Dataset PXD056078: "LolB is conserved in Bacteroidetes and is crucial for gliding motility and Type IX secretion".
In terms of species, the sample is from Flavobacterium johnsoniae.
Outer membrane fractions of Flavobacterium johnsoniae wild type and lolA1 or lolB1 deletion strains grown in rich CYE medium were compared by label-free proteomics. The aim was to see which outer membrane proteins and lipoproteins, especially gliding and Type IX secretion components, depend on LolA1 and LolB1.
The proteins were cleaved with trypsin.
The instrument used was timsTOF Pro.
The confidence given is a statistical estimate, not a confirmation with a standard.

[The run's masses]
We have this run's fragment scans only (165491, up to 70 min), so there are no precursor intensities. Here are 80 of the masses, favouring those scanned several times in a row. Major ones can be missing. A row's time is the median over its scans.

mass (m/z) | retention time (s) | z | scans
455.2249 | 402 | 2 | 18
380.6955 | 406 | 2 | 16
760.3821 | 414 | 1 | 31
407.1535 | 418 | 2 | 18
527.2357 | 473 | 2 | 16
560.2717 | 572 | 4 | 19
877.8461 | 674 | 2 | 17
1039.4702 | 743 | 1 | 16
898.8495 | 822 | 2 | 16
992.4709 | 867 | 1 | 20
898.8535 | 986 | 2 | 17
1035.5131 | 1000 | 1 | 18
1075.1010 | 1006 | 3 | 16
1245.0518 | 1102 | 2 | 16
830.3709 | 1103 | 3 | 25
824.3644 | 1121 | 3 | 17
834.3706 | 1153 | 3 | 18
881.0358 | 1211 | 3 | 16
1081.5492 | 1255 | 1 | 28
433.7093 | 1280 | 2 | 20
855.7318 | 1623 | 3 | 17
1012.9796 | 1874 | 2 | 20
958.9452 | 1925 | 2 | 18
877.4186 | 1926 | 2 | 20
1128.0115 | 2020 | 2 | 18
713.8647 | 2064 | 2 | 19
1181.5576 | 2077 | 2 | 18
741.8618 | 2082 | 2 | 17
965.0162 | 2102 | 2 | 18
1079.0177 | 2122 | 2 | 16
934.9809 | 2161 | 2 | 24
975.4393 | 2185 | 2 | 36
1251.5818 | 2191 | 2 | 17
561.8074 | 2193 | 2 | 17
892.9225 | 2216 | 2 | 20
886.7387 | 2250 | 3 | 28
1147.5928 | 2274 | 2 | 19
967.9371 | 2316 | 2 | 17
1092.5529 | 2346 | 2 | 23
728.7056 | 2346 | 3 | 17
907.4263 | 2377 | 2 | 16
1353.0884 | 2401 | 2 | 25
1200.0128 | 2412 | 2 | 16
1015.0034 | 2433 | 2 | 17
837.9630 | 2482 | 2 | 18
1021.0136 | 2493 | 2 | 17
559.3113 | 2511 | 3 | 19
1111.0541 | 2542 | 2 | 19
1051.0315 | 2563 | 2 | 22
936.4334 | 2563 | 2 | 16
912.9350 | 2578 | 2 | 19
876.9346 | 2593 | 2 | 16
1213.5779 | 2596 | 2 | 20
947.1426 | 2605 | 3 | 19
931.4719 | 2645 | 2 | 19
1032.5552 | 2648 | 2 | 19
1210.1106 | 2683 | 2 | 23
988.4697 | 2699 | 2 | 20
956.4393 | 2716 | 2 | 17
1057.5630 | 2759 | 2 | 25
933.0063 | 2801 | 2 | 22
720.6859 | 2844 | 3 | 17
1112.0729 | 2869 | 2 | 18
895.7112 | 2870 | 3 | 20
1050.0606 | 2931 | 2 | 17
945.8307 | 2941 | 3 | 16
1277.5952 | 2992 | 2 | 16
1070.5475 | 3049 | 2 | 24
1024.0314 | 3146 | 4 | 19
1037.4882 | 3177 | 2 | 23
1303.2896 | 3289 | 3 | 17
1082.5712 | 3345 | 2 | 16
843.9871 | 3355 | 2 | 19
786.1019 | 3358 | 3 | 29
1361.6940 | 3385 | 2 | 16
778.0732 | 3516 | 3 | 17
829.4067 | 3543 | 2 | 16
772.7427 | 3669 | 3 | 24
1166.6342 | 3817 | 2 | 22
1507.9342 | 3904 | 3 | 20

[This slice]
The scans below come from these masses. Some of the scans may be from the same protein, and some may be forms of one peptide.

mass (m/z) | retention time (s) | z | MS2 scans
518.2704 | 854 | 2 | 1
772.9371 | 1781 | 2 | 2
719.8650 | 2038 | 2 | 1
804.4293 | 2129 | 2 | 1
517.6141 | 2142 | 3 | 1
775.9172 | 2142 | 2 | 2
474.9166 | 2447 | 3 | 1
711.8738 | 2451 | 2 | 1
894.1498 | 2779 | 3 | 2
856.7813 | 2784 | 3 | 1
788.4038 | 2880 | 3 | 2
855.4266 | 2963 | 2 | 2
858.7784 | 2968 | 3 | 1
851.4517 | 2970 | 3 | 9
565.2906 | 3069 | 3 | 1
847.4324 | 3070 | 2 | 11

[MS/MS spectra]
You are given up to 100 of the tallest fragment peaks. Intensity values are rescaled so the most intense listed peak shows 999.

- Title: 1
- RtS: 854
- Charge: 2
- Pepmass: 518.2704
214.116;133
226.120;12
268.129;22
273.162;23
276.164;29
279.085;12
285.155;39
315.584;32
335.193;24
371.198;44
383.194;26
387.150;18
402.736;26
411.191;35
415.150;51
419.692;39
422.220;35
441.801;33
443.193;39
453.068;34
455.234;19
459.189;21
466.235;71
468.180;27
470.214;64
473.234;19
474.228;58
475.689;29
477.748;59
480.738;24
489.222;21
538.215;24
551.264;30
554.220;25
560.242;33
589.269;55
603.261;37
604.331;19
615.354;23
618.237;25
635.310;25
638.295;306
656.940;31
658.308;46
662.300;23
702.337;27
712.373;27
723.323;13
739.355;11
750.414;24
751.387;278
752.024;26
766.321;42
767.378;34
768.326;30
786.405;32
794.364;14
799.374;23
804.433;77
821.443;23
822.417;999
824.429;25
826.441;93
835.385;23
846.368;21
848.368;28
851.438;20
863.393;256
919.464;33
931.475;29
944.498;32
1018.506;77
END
Call: NVALSESTSK
How sure: near certain, 99%
Not ruled out: none found
Assignments:
214.116: b2
268.129: b3-17
285.155: b3
335.193: y3
422.220: y4
551.264: y5
638.295: y6
751.387: y7
822.417: y8

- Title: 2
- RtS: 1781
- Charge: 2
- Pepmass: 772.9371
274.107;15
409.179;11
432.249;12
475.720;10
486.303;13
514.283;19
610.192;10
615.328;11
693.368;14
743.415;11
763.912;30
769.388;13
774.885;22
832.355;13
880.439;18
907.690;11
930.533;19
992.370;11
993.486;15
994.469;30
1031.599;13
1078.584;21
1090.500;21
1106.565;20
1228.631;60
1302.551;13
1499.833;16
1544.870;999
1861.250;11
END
Call: K[+57.0215]TNLTGAVASIDVAK
How sure: long shot, 35%
Not ruled out: another sequence or form, likely, 65%
Assignments:
432.249: y4
615.328: y6-17
743.415: b7
930.533: y10
1228.631: b12
1544.870: prec

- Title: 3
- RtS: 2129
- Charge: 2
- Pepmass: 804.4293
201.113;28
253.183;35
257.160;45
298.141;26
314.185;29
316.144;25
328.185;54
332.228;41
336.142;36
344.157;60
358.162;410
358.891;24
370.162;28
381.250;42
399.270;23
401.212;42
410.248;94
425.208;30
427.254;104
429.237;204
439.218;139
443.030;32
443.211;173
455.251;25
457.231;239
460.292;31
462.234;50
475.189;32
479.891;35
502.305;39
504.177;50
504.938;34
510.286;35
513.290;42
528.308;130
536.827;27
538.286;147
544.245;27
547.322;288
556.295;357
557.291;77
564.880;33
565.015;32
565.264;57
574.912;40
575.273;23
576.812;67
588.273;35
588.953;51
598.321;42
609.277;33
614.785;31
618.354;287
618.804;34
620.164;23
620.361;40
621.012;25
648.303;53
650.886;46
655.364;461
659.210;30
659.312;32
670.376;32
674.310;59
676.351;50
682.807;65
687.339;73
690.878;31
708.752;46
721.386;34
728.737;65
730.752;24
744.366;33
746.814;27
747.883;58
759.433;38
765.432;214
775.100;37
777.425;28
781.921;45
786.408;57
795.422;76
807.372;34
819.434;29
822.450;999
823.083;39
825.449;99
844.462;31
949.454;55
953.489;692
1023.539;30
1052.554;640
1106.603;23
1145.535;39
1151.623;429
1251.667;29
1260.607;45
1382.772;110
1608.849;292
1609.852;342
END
Call: LDEVVVMGFASQK[+57.0215]K
How sure: likely, 70%
Not ruled out: another sequence or form, long shot, 30%
Assignments:
314.185: QK[+57.0215] internal
328.185: EVV internal
332.228: y2
358.162: b3
401.212: SQK[+57.0215] internal
427.254: EVVV internal
429.237: a4
439.218: b4-18
443.211: DEVV internal
457.231: b4
460.292: y3
538.286: b5-18
547.322: y4
556.295: b5
618.354: y5
655.364: b6
747.883: y13^2
765.432: y6
786.408: b7
795.422: prec-18^2
822.450: y7
953.489: y8
1052.554: y9
1151.623: y10

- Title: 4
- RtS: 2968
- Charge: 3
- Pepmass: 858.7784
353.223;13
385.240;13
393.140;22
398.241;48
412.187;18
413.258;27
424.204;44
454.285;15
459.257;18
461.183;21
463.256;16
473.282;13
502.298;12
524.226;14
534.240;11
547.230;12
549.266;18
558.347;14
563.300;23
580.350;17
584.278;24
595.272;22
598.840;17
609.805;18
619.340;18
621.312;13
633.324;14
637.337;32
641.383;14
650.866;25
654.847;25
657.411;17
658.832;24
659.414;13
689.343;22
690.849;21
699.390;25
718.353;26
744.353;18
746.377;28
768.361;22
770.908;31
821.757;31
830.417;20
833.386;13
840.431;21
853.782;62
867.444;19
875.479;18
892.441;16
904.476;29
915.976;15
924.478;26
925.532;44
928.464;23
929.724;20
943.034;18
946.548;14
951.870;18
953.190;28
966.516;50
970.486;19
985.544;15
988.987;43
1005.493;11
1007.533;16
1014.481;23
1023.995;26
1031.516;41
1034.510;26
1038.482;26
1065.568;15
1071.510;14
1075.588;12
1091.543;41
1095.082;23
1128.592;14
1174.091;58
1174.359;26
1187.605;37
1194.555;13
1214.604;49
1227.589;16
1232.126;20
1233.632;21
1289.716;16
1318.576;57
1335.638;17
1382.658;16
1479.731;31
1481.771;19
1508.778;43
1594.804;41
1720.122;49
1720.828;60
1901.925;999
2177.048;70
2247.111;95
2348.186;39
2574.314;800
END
Call: INVALSESTSKLDEVVVMGFASQK with a sodium ion in place of a proton (+21.982 Da) (unlocalised)
How sure: toss-up, 40%
Not ruled out: another sequence or form, toss-up, 60%
Assignments:
398.241: b4
580.350: b6-18
637.337: y6
690.849: b13^2
746.377: b14-18^2
768.361: y7
830.417: y15^2
867.444: y8
924.478: y17^2
966.516: y9
988.987: y18^2
1023.995: y19-17^2
1065.568: y10
1174.091: y22^2
1214.604: b23^2
2177.048: y20
2574.314: prec

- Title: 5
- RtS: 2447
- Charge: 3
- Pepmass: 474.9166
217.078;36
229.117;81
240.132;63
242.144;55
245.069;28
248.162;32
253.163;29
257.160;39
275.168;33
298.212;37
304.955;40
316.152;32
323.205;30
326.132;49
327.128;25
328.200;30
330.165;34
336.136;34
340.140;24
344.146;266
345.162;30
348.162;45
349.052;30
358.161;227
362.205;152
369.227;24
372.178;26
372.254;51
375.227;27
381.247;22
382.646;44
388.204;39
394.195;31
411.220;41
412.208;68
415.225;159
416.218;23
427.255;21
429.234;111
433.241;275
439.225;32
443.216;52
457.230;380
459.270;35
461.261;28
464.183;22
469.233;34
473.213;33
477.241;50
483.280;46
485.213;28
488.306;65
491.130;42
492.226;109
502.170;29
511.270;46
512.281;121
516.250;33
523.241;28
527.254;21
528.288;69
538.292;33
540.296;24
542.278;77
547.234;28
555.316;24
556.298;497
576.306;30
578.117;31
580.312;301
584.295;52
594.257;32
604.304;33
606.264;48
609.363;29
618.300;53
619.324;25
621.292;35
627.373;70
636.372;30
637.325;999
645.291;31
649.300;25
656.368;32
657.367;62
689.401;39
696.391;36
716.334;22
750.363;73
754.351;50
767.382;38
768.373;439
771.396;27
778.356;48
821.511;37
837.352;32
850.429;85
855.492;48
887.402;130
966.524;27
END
Call: LDEVVVMGFASQK
How sure: near certain, 99%
Not ruled out: none found
Assignments:
229.117: b2
257.160: y2-18
275.168: y2
298.212: VVV internal
330.165: a3
336.136: MGF internal
344.146: DEV internal
358.161: b3
362.205: y3
415.225: y4-18
416.218: y4-17
427.255: EVVV internal
429.234: a4
433.241: y4
439.225: b4-18
443.216: DEVV internal
457.230: b4
469.233: prec-17^3
538.292: b5-18
556.298: b5
580.312: y5
619.324: y6-18
637.325: y6
750.363: y7-18
768.373: y7
850.429: y8-17
966.524: y9

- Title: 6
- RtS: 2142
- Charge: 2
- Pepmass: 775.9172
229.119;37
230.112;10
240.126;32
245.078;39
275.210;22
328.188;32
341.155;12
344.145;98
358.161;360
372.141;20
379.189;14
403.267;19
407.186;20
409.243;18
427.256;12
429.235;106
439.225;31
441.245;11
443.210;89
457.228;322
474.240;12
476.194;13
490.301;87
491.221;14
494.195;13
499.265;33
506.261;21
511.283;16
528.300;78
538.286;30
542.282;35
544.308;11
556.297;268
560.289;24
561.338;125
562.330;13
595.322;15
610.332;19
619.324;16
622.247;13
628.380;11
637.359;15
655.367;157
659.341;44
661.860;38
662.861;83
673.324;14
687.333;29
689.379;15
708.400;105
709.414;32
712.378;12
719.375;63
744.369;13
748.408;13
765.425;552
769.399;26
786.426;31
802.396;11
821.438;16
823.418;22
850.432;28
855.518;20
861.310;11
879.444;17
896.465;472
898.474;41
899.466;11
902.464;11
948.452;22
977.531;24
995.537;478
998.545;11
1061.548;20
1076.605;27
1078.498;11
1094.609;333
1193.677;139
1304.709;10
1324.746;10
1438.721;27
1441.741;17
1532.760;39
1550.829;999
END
Relative to scan 5, this peptide measures about 128.09 Da heavier. Shared peaks include scan 5's b2, b3, b4 and b5. Moved by the same mass: scan 5's y2 to 403.267 (y3 here), y3 to 490.301 (y4 here), y4 to 561.338 (y5 here), y5 to 708.400 (y6 here), y6 to 765.425 (y7 here).
Call: LDEVVVMGFASQKK
How sure: near certain, 99%
Not ruled out: none found
Assignments:
229.119: b2
245.078: DE internal
275.210: y2
328.188: EVV internal
344.145: DEV internal
358.161: b3
403.267: y3
427.256: EVVV internal
429.235: a4
439.225: b4-18
457.228: b4
490.301: y4
528.300: a5
538.286: b5-18
544.308: y5-17
556.297: b5
561.338: y5
637.359: b6-18
655.367: b6
661.860: y12^2
708.400: y6
719.375: y13^2
748.408: y7-17
765.425: y7
879.444: y8-17
896.465: y8
977.531: y9-18
995.537: y9
1061.548: b10
1076.605: y10-18
1094.609: y10
1193.677: y11
1304.709: y12-18
1550.829: prec

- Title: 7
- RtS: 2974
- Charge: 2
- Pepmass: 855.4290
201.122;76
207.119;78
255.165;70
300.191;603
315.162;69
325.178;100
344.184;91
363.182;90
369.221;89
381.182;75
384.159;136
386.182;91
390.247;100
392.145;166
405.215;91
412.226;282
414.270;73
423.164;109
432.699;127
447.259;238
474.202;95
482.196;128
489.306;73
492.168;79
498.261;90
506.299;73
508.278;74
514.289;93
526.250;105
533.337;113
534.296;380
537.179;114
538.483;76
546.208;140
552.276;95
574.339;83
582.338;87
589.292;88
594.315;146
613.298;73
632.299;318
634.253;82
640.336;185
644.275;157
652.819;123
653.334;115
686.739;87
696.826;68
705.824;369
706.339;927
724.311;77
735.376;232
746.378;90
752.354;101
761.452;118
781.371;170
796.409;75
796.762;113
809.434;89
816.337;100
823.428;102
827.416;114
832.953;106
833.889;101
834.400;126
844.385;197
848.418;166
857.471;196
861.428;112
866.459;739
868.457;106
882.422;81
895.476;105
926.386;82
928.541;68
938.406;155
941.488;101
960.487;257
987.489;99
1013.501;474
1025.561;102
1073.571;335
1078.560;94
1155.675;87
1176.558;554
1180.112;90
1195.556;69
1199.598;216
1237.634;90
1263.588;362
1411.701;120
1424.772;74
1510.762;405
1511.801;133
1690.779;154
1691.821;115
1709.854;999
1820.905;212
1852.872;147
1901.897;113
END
Call: SLVFSYM[+15.9949]GFETSVVK
How sure: near certain, 99%
Not ruled out: none found
Assignments:
201.122: b2
300.191: b3
414.270: y4-18
447.259: b4
506.299: a5
533.337: y5
534.296: b5
632.299: y11^2
696.826: y12-18^2
705.824: y12^2
809.434: y7
823.428: prec-64^2
844.385: b7
866.459: y8
1013.501: y9
1176.558: y10
1199.598: y11-64
1263.588: y11

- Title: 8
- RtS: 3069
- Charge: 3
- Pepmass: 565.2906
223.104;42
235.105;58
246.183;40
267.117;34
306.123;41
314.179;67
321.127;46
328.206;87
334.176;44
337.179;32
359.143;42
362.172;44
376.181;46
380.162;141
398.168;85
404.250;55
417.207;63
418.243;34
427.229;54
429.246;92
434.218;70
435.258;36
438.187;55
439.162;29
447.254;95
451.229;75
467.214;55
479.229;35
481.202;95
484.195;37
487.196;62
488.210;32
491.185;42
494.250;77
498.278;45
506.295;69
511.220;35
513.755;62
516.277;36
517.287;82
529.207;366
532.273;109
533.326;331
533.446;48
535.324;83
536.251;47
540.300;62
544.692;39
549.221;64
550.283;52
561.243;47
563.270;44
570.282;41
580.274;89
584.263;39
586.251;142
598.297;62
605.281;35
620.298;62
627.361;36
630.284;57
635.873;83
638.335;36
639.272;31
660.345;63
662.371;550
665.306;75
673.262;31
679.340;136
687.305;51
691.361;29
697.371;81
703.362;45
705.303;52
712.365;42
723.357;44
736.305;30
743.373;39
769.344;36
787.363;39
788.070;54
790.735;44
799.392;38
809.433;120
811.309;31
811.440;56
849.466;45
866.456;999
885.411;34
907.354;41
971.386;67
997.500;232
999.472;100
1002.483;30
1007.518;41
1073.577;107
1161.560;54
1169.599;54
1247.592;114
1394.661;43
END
Against scan 7, this peptide measures about 15.99 Da lighter. The peaks in common include scan 7's b4, y5, y7 and y8. Shifted by that mass: scan 7's y9 to 997.500, y11 to 1247.592.
Call: SLVFSYMGFETSVVK
How sure: near certain, 99%
Not ruled out: none found
Assignments:
246.183: y2
334.176: VFS internal
398.168: FSY internal
429.246: b4-18
439.162: SYMG internal
447.254: b4
516.277: b5-18
529.207: FSYM internal
533.326: y5
662.371: y6
679.340: b6-18
809.433: y7
866.456: y8
885.411: b8
997.500: y9
1247.592: y11
1394.661: y12

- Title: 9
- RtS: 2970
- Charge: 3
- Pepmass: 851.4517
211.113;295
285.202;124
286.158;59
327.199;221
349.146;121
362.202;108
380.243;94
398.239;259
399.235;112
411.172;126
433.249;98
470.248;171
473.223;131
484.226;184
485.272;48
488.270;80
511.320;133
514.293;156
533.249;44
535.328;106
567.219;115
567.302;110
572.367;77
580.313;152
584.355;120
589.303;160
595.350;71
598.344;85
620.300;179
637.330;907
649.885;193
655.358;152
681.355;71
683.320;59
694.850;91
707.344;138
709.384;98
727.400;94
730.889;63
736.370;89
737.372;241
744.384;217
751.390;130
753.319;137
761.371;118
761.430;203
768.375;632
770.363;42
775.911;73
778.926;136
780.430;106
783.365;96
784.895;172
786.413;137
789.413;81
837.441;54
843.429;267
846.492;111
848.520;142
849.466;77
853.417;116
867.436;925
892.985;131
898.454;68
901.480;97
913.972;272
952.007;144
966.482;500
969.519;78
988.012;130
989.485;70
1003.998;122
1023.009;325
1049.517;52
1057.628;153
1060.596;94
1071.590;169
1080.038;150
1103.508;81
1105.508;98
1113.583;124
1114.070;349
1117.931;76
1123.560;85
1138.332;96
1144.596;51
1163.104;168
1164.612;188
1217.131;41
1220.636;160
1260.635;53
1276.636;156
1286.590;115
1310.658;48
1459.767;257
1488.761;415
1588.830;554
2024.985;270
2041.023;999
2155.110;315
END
Against scan 5, the neutral mass is about 1129.61 Da heavier. Shared peaks include that scan's y3, y4, y5, y6 and y7.
Call: INVALSESTSKLDEVVVMGFASQK
How sure: near certain, 99%
Not ruled out: none found
Assignments:
327.199: b3
362.202: y3
398.239: b4
433.249: y4
511.320: b5
580.313: y5
589.303: y11-17^2
598.344: b6
620.300: y6-17
637.330: y6
709.384: b7-18
727.400: b7
744.384: b14^2
768.375: y7
775.911: y14^2
867.436: y8
892.985: b17^2
898.454: b9-17
1113.583: y21^2
1163.104: y22^2
2024.985: y19-17
2155.110: y20

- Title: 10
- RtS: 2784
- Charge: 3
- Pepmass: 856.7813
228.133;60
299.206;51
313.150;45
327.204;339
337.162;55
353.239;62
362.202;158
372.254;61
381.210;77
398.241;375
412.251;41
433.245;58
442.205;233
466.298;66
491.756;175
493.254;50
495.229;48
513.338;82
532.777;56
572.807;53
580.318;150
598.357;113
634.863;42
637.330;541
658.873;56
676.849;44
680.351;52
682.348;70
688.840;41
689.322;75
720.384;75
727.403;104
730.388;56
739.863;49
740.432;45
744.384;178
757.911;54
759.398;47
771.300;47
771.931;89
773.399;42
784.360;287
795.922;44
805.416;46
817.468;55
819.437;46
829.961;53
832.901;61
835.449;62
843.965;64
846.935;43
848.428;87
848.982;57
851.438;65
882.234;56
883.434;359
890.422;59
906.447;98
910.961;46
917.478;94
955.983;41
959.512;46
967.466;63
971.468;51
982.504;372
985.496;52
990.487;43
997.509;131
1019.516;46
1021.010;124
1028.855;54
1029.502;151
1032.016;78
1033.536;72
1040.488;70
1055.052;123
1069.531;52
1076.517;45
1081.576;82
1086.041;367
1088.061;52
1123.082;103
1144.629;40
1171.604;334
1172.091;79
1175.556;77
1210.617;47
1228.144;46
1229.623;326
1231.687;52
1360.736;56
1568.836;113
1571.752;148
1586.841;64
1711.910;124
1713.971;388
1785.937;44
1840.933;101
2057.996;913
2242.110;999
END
Against scan 9, this peptide measures about 15.99 Da heavier. The peaks in common include that scan's b4, b6, b7, b14^2, y3, y4, y5 and y6. Moved by the same mass: that scan's y7 to 784.360, y8 to 883.434.
Call: INVALSESTSKLDEVVVM[+15.9949]GFASQK
How sure: near certain, 99%
Not ruled out: none found
Assignments:
228.133: b2
299.206: a3
327.204: b3
362.202: y3
381.210: b4-17
398.241: b4
433.245: y4
491.756: y9^2
532.777: y10-17^2
580.318: y5
598.357: b6
637.330: y6
727.403: b7
744.384: b14^2
784.360: y7
819.437: y8-64
835.449: prec-64^3
883.434: y8
982.504: y9
985.496: b10-17
997.509: y19-64^2
1021.010: y19-17^2
1029.502: y19^2
1081.576: y10
1086.041: y20^2
1210.617: y11
1228.144: y23^2
1568.836: b15-18
1586.841: b15
2057.996: y19
2242.110: y21

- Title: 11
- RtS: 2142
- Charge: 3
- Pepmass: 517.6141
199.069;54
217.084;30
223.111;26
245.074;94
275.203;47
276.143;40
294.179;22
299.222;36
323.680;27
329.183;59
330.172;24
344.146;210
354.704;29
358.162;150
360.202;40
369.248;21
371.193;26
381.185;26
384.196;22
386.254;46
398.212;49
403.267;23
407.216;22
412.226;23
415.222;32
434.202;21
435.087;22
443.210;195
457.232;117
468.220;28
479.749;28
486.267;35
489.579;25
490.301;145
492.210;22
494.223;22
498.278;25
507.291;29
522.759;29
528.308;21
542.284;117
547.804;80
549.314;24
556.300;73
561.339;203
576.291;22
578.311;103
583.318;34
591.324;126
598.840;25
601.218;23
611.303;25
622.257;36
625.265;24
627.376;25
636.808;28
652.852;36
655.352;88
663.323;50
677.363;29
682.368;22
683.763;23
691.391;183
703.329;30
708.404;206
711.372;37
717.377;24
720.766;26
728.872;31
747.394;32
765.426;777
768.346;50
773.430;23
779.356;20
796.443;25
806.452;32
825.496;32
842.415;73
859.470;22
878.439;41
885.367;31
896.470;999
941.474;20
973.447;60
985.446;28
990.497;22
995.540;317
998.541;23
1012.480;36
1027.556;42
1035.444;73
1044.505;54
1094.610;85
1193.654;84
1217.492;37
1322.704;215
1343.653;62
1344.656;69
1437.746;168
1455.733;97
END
Same neutral mass as scan 6, at another charge and at about the same time. The peaks in common include that scan's y4, y5, y6, y7, y8, y9, y10 and y11.
Call: LDEVVVMGFASQKK
How sure: near certain, 99%
Not ruled out: none found
Assignments:
275.203: y2
330.172: a3
344.146: DEV internal
354.704: y6^2
358.162: b3
403.267: y3
434.202: FASQ internal
457.232: b4
490.301: y4
498.278: y9^2
528.308: a5
547.804: y10^2
556.300: b5
561.339: y5
652.852: y12-18^2
691.391: y6-17
708.404: y6
765.426: y7
896.470: y8
990.497: b9
995.540: y9
1094.610: y10
1193.654: y11
1322.704: y12
1437.746: y13

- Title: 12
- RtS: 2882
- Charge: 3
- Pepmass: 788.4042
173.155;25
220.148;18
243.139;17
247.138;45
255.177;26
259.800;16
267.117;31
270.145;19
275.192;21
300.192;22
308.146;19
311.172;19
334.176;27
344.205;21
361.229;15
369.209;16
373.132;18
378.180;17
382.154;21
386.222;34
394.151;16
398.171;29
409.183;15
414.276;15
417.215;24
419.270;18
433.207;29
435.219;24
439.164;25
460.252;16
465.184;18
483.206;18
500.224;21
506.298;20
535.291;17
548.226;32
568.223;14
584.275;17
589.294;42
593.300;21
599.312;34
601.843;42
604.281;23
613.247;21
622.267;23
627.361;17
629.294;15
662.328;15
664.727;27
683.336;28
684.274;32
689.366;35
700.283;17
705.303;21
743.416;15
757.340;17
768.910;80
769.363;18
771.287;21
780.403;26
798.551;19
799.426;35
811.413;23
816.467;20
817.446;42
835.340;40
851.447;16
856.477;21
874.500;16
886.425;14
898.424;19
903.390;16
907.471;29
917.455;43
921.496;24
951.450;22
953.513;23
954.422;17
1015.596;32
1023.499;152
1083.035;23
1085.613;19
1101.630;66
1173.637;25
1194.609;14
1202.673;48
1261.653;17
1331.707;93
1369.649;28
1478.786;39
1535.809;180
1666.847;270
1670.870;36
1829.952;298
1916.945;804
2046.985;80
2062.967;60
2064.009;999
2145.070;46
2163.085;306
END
Against scan 8, this peptide measures about 669.34 Da heavier. Moved by the same mass: that scan's y5 to 1202.673 (y11 here), y6 to 1331.707 (y12 here), y7 to 1478.786 (y13 here), y8 to 1535.809 (y14 here), y9 to 1666.847 (y15 here).
Call: SLVFSYMGFETSVVKVEGQQK
How sure: near certain, 99%
Not ruled out: none found
Assignments:
300.192: b3
334.176: VFS internal
398.171: FSY internal
439.164: SYMG internal
460.252: y4
465.184: MGFE internal
589.294: y5
601.843: y11^2
799.426: y7-17
1023.499: y18-18^2
1101.630: y10
1202.673: y11
1331.707: y12
1478.786: y13
1535.809: y14
1666.847: y15
1916.945: y17
2046.985: y18-17
2064.009: y18
2145.070: y19-18
2163.085: y19

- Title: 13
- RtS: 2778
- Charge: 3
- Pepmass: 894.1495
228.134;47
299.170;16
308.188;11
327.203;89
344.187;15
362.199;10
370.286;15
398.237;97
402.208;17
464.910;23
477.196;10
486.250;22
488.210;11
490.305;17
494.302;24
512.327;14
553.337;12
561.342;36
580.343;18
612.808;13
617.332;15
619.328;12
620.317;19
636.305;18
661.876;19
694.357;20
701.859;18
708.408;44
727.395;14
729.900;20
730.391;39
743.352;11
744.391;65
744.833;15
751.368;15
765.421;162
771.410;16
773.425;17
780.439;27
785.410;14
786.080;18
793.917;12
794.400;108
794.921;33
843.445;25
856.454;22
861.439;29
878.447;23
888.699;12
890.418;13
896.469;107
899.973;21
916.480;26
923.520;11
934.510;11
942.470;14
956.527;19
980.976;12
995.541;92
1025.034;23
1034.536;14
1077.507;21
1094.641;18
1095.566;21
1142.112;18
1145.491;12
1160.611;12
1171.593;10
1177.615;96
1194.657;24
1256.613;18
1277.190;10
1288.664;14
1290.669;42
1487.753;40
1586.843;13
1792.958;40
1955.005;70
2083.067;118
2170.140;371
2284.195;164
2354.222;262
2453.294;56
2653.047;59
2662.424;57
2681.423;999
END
Relative to scan 9, this peptide measures about 128.09 Da heavier. The peaks in common include that scan's b3, b4, b7 and b14^2. Moved by the same mass: that scan's y3 to 490.305 (y4 here), y4 to 561.342 (y5 here), y5 to 708.408 (y6 here), y6 to 765.421 (y7 here), y7 to 896.469 (y8 here).
Call: INVALSESTSKLDEVVVMGFASQKK
How sure: near certain, 99%
Not ruled out: none found
Assignments:
228.134: b2
327.203: b3
398.237: b4
490.305: y4
494.302: b5-17
561.342: y5
580.343: b6-18
708.408: y6
727.395: b7
744.391: b14^2
765.421: y7
785.410: b15-17^2
793.917: b15^2
843.445: b16^2
856.454: y24^3
878.447: y8-18
896.469: y8
995.541: y9
1142.112: y21^2
1177.615: y22^2
1487.753: b14
1586.843: b15
1955.005: b19-18
2083.067: y19
2170.140: y20
2354.222: y22
2453.294: y23

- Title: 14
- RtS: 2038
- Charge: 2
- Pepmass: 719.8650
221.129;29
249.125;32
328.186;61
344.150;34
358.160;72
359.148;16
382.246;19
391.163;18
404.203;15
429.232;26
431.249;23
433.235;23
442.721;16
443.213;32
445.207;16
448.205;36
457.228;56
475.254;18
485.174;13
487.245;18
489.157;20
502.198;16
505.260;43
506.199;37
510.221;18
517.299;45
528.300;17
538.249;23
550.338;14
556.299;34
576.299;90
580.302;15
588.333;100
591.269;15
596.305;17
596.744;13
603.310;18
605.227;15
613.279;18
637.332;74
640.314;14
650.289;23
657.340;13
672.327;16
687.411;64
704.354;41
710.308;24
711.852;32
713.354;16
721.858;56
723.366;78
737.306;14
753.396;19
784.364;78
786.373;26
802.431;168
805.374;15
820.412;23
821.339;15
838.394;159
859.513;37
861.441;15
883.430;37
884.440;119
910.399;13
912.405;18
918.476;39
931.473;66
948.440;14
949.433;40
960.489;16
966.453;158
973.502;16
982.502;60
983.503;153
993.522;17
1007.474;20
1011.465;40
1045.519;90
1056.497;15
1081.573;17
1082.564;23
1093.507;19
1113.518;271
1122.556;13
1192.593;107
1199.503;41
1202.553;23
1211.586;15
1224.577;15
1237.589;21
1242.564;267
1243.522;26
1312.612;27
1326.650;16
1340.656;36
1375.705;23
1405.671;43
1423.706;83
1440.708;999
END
Relative to scan 5, this peptide measures about 15.99 Da heavier. Shared peaks include scan 5's b3, b4, b5, y4, y5 and y6. Shifted by that mass: scan 5's y7 to 784.364, y9 to 982.502.
Call: LDEVVVM[+15.9949]GFASQK
How sure: very likely, 90%
Not ruled out: none found
Assignments:
358.160: b3
429.232: a4
433.235: y4
457.228: b4
528.300: a5
556.299: b5
580.302: y5
637.332: y6
784.364: y7
883.430: y8
982.502: y9
1081.573: y10
1192.593: y11-18
Apparently also in the isolation window: VVEFQDFATEQK (2+, m/z 720.86): b3 328.186, b4 475.254, y4 505.260, y5 576.299, b5 603.310, y6 723.366, y7 838.394, y8 966.453, y9 1113.518, y10 1242.564

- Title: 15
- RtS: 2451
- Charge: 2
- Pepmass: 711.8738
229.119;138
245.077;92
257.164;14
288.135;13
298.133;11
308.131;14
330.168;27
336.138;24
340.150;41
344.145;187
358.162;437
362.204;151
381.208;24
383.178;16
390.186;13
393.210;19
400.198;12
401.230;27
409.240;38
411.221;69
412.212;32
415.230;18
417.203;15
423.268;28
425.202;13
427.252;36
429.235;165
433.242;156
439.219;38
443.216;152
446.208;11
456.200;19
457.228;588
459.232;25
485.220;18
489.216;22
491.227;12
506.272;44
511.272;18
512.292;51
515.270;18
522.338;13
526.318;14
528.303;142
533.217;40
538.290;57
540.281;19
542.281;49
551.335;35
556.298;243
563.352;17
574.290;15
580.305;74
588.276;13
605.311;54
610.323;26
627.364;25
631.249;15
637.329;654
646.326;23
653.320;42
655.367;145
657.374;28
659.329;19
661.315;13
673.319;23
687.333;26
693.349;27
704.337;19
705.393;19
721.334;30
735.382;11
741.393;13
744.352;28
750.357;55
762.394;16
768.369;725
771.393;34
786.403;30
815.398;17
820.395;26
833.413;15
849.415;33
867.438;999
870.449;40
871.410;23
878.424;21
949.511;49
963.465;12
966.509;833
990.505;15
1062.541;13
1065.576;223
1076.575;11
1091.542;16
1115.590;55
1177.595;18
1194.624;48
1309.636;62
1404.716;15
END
The same neutral mass as scan 5, in a different charge state and at about the same time. Shared peaks include scan 5's b4, b5, y3, y4, y5, y6, y7 and y9.
Call: LDEVVVMGFASQK
How sure: near certain, 99%
Not ruled out: none found
Assignments:
229.119: b2
245.077: DE internal
330.168: a3
336.138: MGF internal
340.150: b3-18
344.145: DEV internal
358.162: b3
362.204: y3
415.230: y4-18
427.252: EVVV internal
429.235: a4
433.242: y4
439.219: b4-18
443.216: DEVV internal
457.228: b4
528.303: a5
538.290: b5-18
556.298: b5
580.305: y5
637.329: y6
646.326: y12-18^2
655.367: b6
750.357: y7-18
768.369: y7
786.403: b7
849.415: y8-18
867.438: y8
966.509: y9
990.505: b9
1065.576: y10
1177.595: y11-17
1194.624: y11
1309.636: y12

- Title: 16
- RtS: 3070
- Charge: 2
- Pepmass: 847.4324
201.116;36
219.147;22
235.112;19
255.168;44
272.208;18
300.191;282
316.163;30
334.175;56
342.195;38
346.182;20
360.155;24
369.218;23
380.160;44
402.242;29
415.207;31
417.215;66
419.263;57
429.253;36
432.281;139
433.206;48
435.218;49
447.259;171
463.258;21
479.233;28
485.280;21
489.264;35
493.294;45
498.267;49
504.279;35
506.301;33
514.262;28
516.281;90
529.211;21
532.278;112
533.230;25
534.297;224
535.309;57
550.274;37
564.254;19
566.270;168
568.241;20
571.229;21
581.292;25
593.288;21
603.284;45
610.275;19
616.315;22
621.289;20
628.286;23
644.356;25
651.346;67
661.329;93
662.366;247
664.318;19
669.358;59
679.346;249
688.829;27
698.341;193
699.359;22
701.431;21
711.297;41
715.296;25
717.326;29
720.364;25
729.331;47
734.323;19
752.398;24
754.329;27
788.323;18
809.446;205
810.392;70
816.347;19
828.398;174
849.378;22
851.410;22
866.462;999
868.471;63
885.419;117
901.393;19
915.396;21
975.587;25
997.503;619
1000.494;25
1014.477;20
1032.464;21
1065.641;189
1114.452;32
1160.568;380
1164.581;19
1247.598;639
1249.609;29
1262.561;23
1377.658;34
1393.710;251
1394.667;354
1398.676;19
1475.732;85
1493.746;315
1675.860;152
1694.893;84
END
The same neutral mass as scan 8, in a different charge state and at about the same time. The peaks in common include that scan's b4, b8, y6, y7, y8, y9, y11 and y12.
Call: SLVFSYMGFETSVVK
How sure: near certain, 99%
Not ruled out: none found
Assignments:
300.191: b3
316.163: VFS-18 internal
334.175: VFS internal
419.263: a4
429.253: b4-18
432.281: y4
447.259: b4
506.301: a5
516.281: b5-18
529.211: FSYM internal
534.297: b5
644.356: y6-18
662.366: y6
679.346: b6-18
688.829: y12-18^2
809.446: y7
810.392: b7-18
828.398: b7
866.462: y8
885.419: b8
997.503: y9
1014.477: b9-18
1160.568: y10
1247.598: y11
1262.561: b11
1377.658: y12-17
1394.667: y12
1475.732: y13-18
1493.746: y13

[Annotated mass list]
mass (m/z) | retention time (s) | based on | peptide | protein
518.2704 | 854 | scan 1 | NVALSESTSK | SusC-like TonB-dependent receptor (A5FAF5)
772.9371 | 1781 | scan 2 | K[+57.0215]TNLTGAVASIDVAK (only a guess) | SusC-like TonB-dependent receptor (A5FAF5), if the peptide is right
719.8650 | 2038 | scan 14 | LDEVVVM[+15.9949]GFASQK | SusC-like TonB-dependent receptor (A5FAF5)
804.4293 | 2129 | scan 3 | LDEVVVMGFASQK[+57.0215]K (uncertain) | SusC-like TonB-dependent receptor (A5FAF5), if the peptide is right
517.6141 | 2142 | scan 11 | LDEVVVMGFASQKK | SusC-like TonB-dependent receptor (A5FAF5)
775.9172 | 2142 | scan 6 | LDEVVVMGFASQKK | SusC-like TonB-dependent receptor (A5FAF5)
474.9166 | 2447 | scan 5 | LDEVVVMGFASQK | SusC-like TonB-dependent receptor (A5FAF5)
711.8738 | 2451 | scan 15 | LDEVVVMGFASQK | SusC-like TonB-dependent receptor (A5FAF5)
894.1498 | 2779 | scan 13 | INVALSESTSKLDEVVVMGFASQKK | SusC-like TonB-dependent receptor (A5FAF5)
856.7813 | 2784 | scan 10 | INVALSESTSKLDEVVVM[+15.9949]GFASQK | SusC-like TonB-dependent receptor (A5FAF5)
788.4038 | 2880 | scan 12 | SLVFSYMGFETSVVKVEGQQK | SusC-like TonB-dependent receptor (A5FAF5)
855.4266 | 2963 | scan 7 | SLVFSYM[+15.9949]GFETSVVK | SusC-like TonB-dependent receptor (A5FAF5)
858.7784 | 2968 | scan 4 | INVALSESTSKLDEVVVMGFASQK with a sodium ion in place of a proton (+21.982 Da) (unlocalised) (only a guess) | SusC-like TonB-dependent receptor (A5FAF5), if the peptide is right
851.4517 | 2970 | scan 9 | INVALSESTSKLDEVVVMGFASQK | SusC-like TonB-dependent receptor (A5FAF5)
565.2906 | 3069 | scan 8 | SLVFSYMGFETSVVK | SusC-like TonB-dependent receptor (A5FAF5)
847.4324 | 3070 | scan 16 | SLVFSYMGFETSVVK | SusC-like TonB-dependent receptor (A5FAF5)

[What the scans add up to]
- Scans 1, 5, 6, 7, 8, 9, 10, 11, 12, 13, 14, 15 and 16: 7 peptides of SusC-like TonB-dependent receptor (Fjoh_4814, A5FAF5). These scans cover residues 68-113 of its 1095 residues. Scans 2, 3 and 4 may belong here too.